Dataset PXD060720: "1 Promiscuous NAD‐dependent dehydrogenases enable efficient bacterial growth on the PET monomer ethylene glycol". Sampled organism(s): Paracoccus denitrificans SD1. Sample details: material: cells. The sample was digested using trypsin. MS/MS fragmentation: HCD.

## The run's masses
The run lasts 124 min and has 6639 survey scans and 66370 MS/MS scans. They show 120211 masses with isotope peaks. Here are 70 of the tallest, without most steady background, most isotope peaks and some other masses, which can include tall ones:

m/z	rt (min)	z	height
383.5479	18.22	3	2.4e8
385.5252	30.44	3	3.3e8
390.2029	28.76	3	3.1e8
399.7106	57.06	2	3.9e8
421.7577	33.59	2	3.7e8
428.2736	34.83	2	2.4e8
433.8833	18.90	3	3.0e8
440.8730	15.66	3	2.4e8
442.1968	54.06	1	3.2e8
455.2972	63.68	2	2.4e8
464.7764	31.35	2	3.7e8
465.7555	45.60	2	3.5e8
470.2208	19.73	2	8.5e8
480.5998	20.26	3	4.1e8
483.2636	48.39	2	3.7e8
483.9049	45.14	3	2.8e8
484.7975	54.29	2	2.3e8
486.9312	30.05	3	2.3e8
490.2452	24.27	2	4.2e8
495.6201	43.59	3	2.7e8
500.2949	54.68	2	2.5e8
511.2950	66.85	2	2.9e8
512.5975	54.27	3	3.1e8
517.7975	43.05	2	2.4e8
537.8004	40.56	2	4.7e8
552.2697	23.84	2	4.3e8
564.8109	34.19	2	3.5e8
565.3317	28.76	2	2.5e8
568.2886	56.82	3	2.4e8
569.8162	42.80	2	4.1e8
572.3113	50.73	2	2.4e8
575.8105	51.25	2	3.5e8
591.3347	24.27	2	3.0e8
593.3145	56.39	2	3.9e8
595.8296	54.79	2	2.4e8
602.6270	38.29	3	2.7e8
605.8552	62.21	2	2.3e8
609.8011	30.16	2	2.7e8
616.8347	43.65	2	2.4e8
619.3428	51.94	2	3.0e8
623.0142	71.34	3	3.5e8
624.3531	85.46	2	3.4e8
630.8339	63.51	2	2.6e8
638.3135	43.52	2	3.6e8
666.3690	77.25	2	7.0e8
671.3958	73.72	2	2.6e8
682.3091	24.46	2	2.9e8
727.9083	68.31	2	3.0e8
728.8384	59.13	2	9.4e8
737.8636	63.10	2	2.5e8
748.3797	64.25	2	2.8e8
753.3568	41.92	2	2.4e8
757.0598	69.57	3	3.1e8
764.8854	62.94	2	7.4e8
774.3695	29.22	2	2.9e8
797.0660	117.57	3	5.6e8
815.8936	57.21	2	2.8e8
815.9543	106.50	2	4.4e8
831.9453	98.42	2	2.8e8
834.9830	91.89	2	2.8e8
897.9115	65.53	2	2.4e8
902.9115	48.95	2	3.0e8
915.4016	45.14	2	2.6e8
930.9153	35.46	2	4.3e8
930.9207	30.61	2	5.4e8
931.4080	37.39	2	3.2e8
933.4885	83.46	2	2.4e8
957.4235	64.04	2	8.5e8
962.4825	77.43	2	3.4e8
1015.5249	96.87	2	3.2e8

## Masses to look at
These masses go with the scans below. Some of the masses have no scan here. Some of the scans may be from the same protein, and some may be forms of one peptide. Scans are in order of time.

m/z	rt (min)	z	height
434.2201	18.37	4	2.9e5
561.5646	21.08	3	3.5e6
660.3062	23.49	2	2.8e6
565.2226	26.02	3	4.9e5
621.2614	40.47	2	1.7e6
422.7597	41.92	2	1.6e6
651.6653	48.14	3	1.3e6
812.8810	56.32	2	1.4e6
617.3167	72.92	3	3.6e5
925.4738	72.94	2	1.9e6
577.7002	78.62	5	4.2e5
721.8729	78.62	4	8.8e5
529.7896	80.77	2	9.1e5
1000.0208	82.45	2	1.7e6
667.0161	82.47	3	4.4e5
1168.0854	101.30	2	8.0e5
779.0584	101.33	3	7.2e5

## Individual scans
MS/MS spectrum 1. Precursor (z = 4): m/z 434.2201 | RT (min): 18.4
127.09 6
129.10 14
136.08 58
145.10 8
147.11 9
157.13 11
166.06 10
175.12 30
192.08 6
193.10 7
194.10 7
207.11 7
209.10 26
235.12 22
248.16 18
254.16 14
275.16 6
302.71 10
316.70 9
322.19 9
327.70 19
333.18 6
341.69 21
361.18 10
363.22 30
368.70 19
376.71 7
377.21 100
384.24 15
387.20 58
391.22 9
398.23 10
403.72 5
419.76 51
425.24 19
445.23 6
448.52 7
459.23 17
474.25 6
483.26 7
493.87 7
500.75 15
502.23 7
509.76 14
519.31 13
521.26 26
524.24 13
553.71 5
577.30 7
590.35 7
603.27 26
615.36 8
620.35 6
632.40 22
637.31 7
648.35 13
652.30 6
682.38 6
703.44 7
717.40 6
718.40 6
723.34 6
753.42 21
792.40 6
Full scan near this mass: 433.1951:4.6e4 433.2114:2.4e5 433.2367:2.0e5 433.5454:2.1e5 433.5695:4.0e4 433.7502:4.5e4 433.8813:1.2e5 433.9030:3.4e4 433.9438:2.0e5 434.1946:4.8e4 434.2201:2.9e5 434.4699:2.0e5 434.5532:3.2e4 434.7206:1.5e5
Peak assignments: 387.20 = y3 | 175.12 = y1 | 603.27 = y5 | 209.10 = b2 | 459.23 = b9 2+ | 500.75 = b10-H2O 2+ | 509.76 = b10 2+ | 322.19 = b3 | 502.23 = y4 | 194.10 = y3 2+
Proposed peptide: AHLTAHTGQTITDPDR - 99%
Protein: Transcriptional regulator, IclR family (Pden_4280, A1BA00)
Probable second peptide in the scan: GPTHIAAMGTDTK (3+), giving 147.11 = y1 | 248.16 = y2 | 521.26 = y5 | 648.35 = b7 | 652.30 = y6 | 723.34 = y7

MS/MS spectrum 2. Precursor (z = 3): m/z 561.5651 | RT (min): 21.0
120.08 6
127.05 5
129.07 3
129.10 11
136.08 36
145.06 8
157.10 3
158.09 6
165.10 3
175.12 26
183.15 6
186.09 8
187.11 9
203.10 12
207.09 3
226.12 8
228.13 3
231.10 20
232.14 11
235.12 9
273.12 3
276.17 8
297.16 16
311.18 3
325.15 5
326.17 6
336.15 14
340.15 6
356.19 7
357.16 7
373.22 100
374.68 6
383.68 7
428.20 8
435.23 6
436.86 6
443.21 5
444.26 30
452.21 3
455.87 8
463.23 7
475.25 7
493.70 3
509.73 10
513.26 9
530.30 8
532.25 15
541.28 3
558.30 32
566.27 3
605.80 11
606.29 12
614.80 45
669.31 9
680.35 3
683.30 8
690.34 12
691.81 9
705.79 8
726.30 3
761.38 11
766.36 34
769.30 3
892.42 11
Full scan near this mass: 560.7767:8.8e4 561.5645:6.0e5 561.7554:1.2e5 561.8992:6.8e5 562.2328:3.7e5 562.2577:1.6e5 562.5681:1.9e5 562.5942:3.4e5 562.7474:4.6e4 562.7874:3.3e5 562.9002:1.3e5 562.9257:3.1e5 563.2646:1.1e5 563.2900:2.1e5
Peak assignments: no ion series assigned
Proposed peptide: no confident match

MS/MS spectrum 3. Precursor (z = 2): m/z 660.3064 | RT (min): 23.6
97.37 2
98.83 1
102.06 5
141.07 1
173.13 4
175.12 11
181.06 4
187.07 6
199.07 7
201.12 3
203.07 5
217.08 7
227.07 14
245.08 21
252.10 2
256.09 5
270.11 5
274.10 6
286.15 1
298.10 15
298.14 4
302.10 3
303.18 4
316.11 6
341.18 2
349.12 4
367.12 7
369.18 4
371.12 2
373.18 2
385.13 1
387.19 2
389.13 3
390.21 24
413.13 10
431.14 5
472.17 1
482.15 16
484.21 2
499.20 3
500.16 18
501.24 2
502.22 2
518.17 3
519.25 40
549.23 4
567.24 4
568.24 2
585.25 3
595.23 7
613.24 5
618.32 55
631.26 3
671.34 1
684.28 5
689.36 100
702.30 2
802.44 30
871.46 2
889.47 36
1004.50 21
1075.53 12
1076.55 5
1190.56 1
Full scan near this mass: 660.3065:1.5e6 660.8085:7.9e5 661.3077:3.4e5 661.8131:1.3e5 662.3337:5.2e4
Peak assignments: 689.36 = y6 | 618.32 = y5 | 519.25 = y4 | 889.47 = y8 | 802.44 = y7 | 390.21 = y3 | 245.08 = b2 | 1004.50 = y9 | 500.16 = b5-H2O | 298.10 = b3-H2O | 227.07 = b2-H2O | 1075.53 = y10 | 175.12 = y1 | 413.13 = b4-H2O | 217.08 = a2 | 187.07 = internal DA | 316.11 = b3 | 274.10 = internal ADS | 102.06 = a1 | 431.14 = b4 | 203.07 = internal DS | 256.09 = internal ADS-H2O | 613.24 = b6-H2O | 684.28 = b7-H2O | 173.13 = internal SL-CO | 303.18 = y2 | 389.13 = internal DADS | 518.17 = b5 | 302.10 = internal DAD | 631.26 = b6 | 201.12 = internal SL | 702.30 = b7 | 871.46 = y8-H2O | 502.22 = y4-NH3 | 373.18 = y3-NH3 | 501.24 = y4-H2O | 387.19 = internal ADSL | 286.15 = y2-NH3 | 1190.56 = y11
Proposed peptide: EDADSLAVESQR - 99%
Protein: Acetyl-CoA acetyltransferase (Pden_2870, A1B610)

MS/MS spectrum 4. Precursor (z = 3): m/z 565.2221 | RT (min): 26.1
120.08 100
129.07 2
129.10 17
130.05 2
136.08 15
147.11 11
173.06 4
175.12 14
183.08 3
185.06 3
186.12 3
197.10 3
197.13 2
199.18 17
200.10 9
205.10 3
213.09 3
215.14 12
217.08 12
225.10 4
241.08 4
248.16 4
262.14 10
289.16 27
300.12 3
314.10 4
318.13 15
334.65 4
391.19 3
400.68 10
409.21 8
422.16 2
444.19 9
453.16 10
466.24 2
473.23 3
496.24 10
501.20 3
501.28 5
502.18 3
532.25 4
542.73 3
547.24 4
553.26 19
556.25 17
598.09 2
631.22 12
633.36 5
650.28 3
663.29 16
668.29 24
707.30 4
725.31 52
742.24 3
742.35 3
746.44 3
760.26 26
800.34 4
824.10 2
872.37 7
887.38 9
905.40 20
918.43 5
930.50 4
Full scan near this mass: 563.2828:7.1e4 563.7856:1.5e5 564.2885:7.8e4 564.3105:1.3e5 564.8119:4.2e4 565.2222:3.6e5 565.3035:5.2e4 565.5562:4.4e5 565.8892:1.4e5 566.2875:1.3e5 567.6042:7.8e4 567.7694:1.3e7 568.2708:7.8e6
Peak assignments: no ion series assigned
Proposed peptide: unidentified

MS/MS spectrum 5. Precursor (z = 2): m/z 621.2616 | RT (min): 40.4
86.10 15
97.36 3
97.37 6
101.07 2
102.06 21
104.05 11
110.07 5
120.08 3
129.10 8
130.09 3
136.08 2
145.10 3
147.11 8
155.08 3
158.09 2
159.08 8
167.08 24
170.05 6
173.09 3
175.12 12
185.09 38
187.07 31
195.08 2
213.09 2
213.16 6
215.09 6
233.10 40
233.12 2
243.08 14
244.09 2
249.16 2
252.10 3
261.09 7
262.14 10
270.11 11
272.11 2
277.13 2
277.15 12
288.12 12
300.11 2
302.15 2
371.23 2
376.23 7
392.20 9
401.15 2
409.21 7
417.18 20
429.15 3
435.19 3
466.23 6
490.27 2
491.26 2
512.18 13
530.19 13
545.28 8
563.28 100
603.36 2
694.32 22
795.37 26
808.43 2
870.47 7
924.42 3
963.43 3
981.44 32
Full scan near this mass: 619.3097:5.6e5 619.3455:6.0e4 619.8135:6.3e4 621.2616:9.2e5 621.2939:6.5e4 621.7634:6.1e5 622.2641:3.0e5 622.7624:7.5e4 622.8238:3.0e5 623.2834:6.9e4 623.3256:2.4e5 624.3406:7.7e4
Peak assignments: 563.28 = y5 | 233.10 = a2 | 981.44 = y9 | 187.07 = internal GE | 795.37 = y7 | 694.32 = y6 | 102.06 = a1 | 417.18 = internal PGFD | 243.08 = b2-H2O | 530.19 = b5-H2O | 288.12 = internal GET | 104.05 = Imm-M | 270.11 = internal GET-H2O | 262.14 = y2 | 159.08 = internal GE-CO | 147.11 = y1 | 545.28 = y5-H2O | 129.10 = y1-H2O | 261.09 = b2 | 409.21 = y3 | 466.23 = y4 | 924.42 = y8 | 130.09 = y1-NH3 | 429.15 = b4-H2O | 120.08 = Imm-F | 963.43 = y9-H2O | 155.08 = internal PG | 300.11 = b3-H2O
Proposed peptide: EMGETMPGFDK - 99%
Protein: Acetyl-CoA acetyltransferase (Pden_2870, A1B610)

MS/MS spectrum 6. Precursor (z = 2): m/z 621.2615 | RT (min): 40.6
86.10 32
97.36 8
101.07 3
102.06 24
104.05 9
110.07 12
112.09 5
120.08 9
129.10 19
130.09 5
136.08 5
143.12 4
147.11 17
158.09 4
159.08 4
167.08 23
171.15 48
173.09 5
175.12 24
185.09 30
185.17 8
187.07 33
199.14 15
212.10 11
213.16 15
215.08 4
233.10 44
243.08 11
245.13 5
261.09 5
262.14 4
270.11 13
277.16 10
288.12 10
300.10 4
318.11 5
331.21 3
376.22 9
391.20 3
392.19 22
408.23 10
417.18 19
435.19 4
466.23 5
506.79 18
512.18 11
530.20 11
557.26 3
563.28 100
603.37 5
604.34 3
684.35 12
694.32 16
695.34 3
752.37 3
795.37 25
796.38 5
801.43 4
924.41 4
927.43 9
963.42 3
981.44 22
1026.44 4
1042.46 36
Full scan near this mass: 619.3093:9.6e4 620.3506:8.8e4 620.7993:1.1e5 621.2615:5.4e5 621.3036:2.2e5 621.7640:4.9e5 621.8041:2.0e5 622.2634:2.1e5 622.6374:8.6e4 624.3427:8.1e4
The same precursor as scan 5 and at about the same time. Recurring here: scan 5's y1, y2, y4, y5, y6, y7, y8 and y9.
Peak assignments: 563.28 = y5 | 233.10 = a2 | 795.37 = y7 | 102.06 = a1 | 981.44 = y9 | 417.18 = internal PGFD | 129.10 = y1-H2O | 147.11 = y1 | 694.32 = y6 | 270.11 = internal GET-H2O | 243.08 = b2-H2O | 530.20 = b5-H2O | 288.12 = internal GET | 104.05 = Imm-M | 120.08 = Imm-F | 261.09 = b2 | 130.09 = y1-NH3 | 318.11 = b3 | 466.23 = y4 | 924.41 = y8 | 262.14 = y2 | 300.10 = b3-H2O | 391.20 = y3-H2O | 963.42 = y9-H2O
Proposed peptide: EMGETMPGFDK - 99%
Protein: Acetyl-CoA acetyltransferase (Pden_2870, A1B610)

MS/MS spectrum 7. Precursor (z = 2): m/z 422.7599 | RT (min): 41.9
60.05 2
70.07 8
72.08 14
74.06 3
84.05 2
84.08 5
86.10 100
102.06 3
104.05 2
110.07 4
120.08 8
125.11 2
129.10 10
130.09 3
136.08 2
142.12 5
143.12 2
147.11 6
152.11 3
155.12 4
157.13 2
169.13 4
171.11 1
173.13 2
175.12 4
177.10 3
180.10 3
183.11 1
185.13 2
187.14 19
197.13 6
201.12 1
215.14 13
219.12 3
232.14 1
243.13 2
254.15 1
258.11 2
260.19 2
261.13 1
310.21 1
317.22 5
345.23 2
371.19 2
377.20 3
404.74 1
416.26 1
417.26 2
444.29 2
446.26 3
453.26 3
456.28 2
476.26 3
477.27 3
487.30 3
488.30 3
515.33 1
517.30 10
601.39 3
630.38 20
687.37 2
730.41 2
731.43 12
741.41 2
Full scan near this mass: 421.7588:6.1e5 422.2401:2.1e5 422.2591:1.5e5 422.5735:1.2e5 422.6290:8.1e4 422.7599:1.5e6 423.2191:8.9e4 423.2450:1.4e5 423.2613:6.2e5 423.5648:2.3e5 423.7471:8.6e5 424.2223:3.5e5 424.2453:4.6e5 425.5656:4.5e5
Peak assignments: 86.10 = Imm-L/I | 630.38 = y6 | 187.14 = a2 | 215.14 = b2 | 731.43 = y7 | 517.30 = y5 | 129.10 = y1-H2O | 197.13 = b2-H2O | 147.11 = y1 | 317.22 = y3 | 84.08 = Imm-K-NH3 | 130.09 = y1-NH3 | 446.26 = y4 | 74.06 = Imm-T | 102.06 = Imm-E | 185.13 = internal LA | 84.05 = Imm-E-H2O | 260.19 = y2 | 157.13 = internal LA-CO | 371.19 = internal LAEG | 258.11 = internal AEG | 143.12 = internal GL-CO | 310.21 = b3-H2O | 171.11 = internal GL
Proposed peptide: LTLAEGLK - 99%
Protein: Transcriptional regulator, IclR family (Pden_4280, A1BA00)

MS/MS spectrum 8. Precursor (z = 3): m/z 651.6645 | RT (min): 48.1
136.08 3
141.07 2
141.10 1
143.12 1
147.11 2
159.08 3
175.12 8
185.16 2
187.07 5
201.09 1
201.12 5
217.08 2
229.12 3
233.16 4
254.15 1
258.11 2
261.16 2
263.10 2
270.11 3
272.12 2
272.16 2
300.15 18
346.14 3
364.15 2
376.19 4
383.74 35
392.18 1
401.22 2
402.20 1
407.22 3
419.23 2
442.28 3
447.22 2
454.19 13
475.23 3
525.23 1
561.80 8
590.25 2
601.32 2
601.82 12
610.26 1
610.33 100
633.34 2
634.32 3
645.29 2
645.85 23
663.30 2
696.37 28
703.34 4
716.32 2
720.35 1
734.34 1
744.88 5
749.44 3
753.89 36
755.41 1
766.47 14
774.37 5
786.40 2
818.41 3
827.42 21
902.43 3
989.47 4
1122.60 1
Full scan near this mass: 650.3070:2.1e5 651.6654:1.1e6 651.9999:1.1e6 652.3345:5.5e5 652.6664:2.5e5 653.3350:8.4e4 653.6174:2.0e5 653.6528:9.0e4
Peak assignments: no ion series assigned
Proposed peptide: not identified

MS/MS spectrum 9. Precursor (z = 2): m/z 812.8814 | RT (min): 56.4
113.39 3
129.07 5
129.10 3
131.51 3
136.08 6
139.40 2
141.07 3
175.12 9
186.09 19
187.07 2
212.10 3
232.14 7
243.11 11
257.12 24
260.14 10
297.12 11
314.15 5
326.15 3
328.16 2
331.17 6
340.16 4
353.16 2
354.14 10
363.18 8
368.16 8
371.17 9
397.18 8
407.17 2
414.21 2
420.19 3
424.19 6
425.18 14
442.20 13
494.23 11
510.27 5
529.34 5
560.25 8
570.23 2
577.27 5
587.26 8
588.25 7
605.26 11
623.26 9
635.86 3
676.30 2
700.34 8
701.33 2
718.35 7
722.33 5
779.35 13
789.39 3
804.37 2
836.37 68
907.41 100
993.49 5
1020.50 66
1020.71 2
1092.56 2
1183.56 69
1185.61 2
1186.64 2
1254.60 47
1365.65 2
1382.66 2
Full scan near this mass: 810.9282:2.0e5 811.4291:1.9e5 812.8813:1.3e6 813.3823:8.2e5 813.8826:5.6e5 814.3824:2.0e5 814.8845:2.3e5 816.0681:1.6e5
Peak assignments: 907.41 = y9 | 1183.56 = y11 | 836.37 = y8 | 1020.50 = y10 | 1254.60 = y12 | 257.12 = internal AGQ | 186.09 = b3 | 425.18 = b6-NH3 | 442.20 = b6 | 779.35 = y7 | 243.11 = b4 | 494.23 = y4 | 605.26 = b7 | 354.14 = b5-NH3 | 371.17 = b5 | 175.12 = y1 | 623.26 = y5 | 587.26 = b7-H2O | 363.18 = y3 | 700.34 = b8-H2O | 232.14 = y2 | 588.25 = b7-NH3 | 718.35 = b8 | 424.19 = b6-H2O | 136.08 = Imm-Y | 722.33 = y6 | 577.27 = a7 | 129.07 = internal GA | 314.15 = internal GAGQ | 789.39 = b9 | 420.19 = internal GQAY | 353.16 = b5-H2O | 328.16 = internal AGQA | 701.33 = b8-NH3 | 804.37 = precursor-NH3 2+ | 1382.66 = y13
Proposed peptide: GGAGQAYIAGGVEMMGR - 99%
Protein: Acetyl-CoA acetyltransferase (Pden_2870, A1B610)

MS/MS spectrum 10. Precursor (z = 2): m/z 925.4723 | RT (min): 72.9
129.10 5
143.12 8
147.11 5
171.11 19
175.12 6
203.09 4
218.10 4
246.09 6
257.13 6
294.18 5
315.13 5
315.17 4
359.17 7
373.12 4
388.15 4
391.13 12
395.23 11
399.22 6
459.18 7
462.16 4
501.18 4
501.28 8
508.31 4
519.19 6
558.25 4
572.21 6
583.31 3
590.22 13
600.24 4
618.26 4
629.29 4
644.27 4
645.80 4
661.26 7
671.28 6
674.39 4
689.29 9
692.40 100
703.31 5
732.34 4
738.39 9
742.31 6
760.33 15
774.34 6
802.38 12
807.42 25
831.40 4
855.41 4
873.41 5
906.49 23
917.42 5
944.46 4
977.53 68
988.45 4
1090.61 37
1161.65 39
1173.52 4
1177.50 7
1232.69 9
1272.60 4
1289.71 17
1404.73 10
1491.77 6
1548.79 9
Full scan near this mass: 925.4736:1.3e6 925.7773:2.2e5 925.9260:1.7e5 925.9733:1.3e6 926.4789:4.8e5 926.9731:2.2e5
Peak assignments: 692.40 = y6 | 977.53 = y9 | 1161.65 = y11 | 1090.61 = y10 | 807.42 = y7 | 906.49 = y8 | 171.11 = b2 | 1289.71 = y13 | 760.33 = b9 | 391.13 = internal MGSD | 395.23 = y3 | 1404.73 = y14 | 1548.79 = y16 | 689.29 = b8 | 1232.69 = y12 | 143.12 = a2 | 359.17 = b4 | 1491.77 = y15 | 399.22 = internal IAVD | 671.28 = b8-H2O | 294.18 = y2 | 129.10 = y1-H2O | 873.41 = b10 | 315.13 = internal DGAA | 147.11 = y1 | 203.09 = internal AM | 508.31 = y4 | 732.34 = a9 | 855.41 = b10-H2O | 674.39 = y6-H2O | 944.46 = b11 | 618.26 = b7 | 600.24 = b7-H2O
Proposed peptide: VAMGSDGAAIAVDPSLTFK - 99%
Protein: Acetyl-CoA acetyltransferase (Pden_2870, A1B610)

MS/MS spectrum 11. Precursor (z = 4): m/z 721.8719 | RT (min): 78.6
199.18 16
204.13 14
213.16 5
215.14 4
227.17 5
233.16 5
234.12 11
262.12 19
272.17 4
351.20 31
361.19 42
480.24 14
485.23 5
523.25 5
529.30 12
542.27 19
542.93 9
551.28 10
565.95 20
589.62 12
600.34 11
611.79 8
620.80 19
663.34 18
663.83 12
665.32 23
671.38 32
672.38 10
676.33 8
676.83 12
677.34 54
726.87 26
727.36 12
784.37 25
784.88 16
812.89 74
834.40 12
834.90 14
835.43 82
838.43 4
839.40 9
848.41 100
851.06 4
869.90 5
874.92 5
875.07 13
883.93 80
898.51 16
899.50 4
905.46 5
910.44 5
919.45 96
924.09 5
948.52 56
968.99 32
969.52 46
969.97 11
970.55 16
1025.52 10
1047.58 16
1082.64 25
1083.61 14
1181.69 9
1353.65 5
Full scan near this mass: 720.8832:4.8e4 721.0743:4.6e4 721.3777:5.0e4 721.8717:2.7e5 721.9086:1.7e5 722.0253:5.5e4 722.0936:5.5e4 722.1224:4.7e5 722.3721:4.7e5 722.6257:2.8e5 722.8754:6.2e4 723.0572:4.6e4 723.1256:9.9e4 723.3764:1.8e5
Peak assignments: 848.41 = b17 2+ | 919.45 = b19 2+ | 835.43 = y8 | 883.93 = b18 2+ | 812.89 = b16 2+ | 948.52 = y9 | 677.34 = b13 2+ | 968.99 = b20 2+ | 351.20 = y3 | 726.87 = b14 2+ | 665.32 = y6 | 565.95 = b17 3+ | 620.80 = b12 2+ | 542.27 = b16 3+ | 1047.58 = y10 | 199.18 = internal LI-CO | 480.24 = y4 | 204.13 = y2 | 589.62 = b18 3+ | 551.28 = y5 | 1025.52 = b21 2+ | 839.40 = b17-H2O 2+ | 611.79 = b12-H2O 2+ | 910.44 = b19-H2O 2+ | 213.16 = internal IV | 874.92 = b18-H2O 2+ | 1353.65 = b13 | 227.17 = internal LI | 523.25 = b15 3+ | 838.43 = b7 | 215.14 = a2
Proposed peptide: IEHIHHAGNSSGIVDGAAAVLIGNAEFGK - 99%
Protein: Acetyl-CoA acetyltransferase (Pden_2870, A1B610)

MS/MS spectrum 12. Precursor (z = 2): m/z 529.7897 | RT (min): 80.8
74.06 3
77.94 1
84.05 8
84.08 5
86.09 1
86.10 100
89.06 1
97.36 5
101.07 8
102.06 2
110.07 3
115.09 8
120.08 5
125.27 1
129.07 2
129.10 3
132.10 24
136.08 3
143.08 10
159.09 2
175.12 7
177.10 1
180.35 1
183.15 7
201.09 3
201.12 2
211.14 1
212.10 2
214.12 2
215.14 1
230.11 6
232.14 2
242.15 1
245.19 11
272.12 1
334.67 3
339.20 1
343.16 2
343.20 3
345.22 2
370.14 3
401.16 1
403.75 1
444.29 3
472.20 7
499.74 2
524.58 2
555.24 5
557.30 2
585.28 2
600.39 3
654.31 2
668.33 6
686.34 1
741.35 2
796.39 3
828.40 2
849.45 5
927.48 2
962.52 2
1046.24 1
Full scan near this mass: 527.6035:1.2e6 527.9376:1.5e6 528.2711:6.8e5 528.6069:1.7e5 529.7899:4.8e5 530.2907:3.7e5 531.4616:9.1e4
Peak assignments: 86.10 = Imm-L/I | 132.10 = y1 | 245.19 = y2 | 143.08 = b2 | 84.05 = Imm-E-H2O | 115.09 = a2 | 101.07 = Imm-Q | 472.20 = b5 | 230.11 = internal TQ | 668.33 = b7-H2O | 343.20 = internal LTQ | 74.06 = Imm-T | 201.09 = internal AE | 796.39 = b8-H2O | 102.06 = Imm-E | 343.16 = b4 | 585.28 = b6 | 214.12 = b3 | 212.10 = internal TQ-H2O | 557.30 = a6 | 927.48 = b9 | 215.14 = internal LT | 686.34 = b7 | 242.15 = internal QL | 401.16 = internal AAEE | 272.12 = internal AAE
Proposed peptide: AAAEELTQLI - 99%
Protein: Transcriptional regulator, IclR family (Pden_4280, A1BA00)

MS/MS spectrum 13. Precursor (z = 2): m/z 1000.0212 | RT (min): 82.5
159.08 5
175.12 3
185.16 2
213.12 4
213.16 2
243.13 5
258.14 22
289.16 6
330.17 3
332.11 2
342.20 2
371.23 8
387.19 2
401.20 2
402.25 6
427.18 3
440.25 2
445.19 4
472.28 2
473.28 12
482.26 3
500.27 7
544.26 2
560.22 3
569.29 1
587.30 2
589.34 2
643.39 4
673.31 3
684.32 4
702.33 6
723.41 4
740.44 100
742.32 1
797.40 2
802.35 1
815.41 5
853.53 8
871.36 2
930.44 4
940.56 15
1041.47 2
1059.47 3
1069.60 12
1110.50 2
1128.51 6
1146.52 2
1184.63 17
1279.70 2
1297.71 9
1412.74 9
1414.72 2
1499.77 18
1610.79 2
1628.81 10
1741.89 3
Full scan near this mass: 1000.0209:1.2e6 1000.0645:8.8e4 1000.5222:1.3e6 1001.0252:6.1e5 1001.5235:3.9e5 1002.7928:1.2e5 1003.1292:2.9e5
Peak assignments: 740.44 = y7 | 258.14 = b3 | 1499.77 = y14 | 1184.63 = y11 | 940.56 = y9 | 473.28 = y4 | 1069.60 = y10 | 1628.81 = y15 | 1297.71 = y12 | 1412.74 = y13 | 853.53 = y8 | 371.23 = b4 | 500.27 = b5 | 289.16 = y2 | 402.25 = y3 | 702.33 = b7 | 1128.51 = b11-H2O | 815.41 = b8 | 243.13 = internal LE | 159.08 = b2 | 445.19 = internal LESD | 643.39 = y6 | 930.44 = b9 | 723.41 = y7-NH3 | 684.32 = b7-H2O | 1741.89 = y16 | 175.12 = y1 | 482.26 = b5-H2O | 1059.47 = b10 | 330.17 = internal LES | 213.16 = internal VL | 1041.47 = b10-H2O | 185.16 = internal VL-CO | 342.20 = internal VLE | 587.30 = b6 | 1610.79 = y15-H2O | 472.28 = a5 | 1146.52 = b11 | 1279.70 = y12-H2O | 797.40 = b8-H2O | 332.11 = internal ESD | 569.29 = b6-H2O
Proposed peptide: SAVLESDLDESIPGLAINR - 99%
Protein: Acetyl-CoA acetyltransferase (Pden_2870, A1B610)

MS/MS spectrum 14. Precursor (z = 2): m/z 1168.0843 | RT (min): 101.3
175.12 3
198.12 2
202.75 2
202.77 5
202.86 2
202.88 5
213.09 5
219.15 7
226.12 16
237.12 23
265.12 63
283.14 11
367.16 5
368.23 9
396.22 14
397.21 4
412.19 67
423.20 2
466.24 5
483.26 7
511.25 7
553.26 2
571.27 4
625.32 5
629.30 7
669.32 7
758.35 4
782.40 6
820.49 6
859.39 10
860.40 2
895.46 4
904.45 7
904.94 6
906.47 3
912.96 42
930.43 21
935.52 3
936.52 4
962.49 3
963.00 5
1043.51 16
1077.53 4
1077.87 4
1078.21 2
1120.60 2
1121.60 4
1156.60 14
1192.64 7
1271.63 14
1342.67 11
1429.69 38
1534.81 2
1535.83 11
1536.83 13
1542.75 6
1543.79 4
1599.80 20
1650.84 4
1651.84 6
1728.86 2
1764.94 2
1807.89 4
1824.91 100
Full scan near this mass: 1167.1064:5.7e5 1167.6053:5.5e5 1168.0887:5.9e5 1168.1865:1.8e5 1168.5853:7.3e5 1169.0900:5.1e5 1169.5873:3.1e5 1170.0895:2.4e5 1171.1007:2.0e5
Peak assignments: 1824.91 = y17 | 412.19 = b3 | 265.12 = b2 | 912.96 = y17 2+ | 1429.69 = y13 | 237.12 = a2 | 930.43 = y8 | 1599.80 = y15 | 226.12 = internal PQ | 1043.51 = y9 | 396.22 = internal PQGI | 1271.63 = y11 | 1156.60 = y10 | 1342.67 = y12 | 283.14 = internal PQG | 859.39 = y7 | 629.30 = y5 | 904.45 = y17-NH3 2+ | 511.25 = b4 | 483.26 = a4 | 466.24 = y4 | 963.00 = y18 2+ isotope | 1807.89 = y17-NH3 | 758.35 = y6 | 175.12 = y1 | 962.49 = y18 2+ | 906.47 = b8 | 198.12 = internal PQ-CO
Proposed peptide: TYFVPQGISADIIATEYGFSR - 99%
Protein: Acetyl-CoA acetyltransferase (Pden_2870, A1B610)

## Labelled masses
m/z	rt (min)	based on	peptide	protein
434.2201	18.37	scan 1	AHLTAHTGQTITDPDR	Transcriptional regulator, IclR family (A1BA00)
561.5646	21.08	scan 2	unassigned	-
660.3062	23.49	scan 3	EDADSLAVESQR	Acetyl-CoA acetyltransferase (A1B610)
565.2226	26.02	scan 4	unassigned	-
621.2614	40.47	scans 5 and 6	EMGETMPGFDK	Acetyl-CoA acetyltransferase (A1B610)
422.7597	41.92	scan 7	LTLAEGLK	Transcriptional regulator, IclR family (A1BA00)
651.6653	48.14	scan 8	unassigned	-
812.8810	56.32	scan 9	GGAGQAYIAGGVEMMGR	Acetyl-CoA acetyltransferase (A1B610)
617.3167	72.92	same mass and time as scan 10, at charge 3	VAMGSDGAAIAVDPSLTFK	Acetyl-CoA acetyltransferase (A1B610)
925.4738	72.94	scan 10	VAMGSDGAAIAVDPSLTFK	Acetyl-CoA acetyltransferase (A1B610)
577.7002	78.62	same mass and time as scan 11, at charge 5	IEHIHHAGNSSGIVDGAAAVLIGNAEFGK	Acetyl-CoA acetyltransferase (A1B610)
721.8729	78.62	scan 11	IEHIHHAGNSSGIVDGAAAVLIGNAEFGK	Acetyl-CoA acetyltransferase (A1B610)
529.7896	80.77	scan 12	AAAEELTQLI	Transcriptional regulator, IclR family (A1BA00)
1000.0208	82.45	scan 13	SAVLESDLDESIPGLAINR	Acetyl-CoA acetyltransferase (A1B610)
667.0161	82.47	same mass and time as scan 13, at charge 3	SAVLESDLDESIPGLAINR	Acetyl-CoA acetyltransferase (A1B610)
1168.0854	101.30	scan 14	TYFVPQGISADIIATEYGFSR	Acetyl-CoA acetyltransferase (A1B610)
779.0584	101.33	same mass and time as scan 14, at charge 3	TYFVPQGISADIIATEYGFSR	Acetyl-CoA acetyltransferase (A1B610)

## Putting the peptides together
- Scans 1, 7 and 12: 3 peptides of Transcriptional regulator, IclR family (Pden_4280, A1BA00). These scans cover residues 165-180, 231-238 and 245-254 of its 254 residues.
- Scans 3, 5, 6, 9, 10, 11, 13 and 14: 7 peptides of Acetyl-CoA acetyltransferase (Pden_2870, A1B610). These scans cover residues 71-89, 107-175, 226-236 and 248-276 of its 403 residues.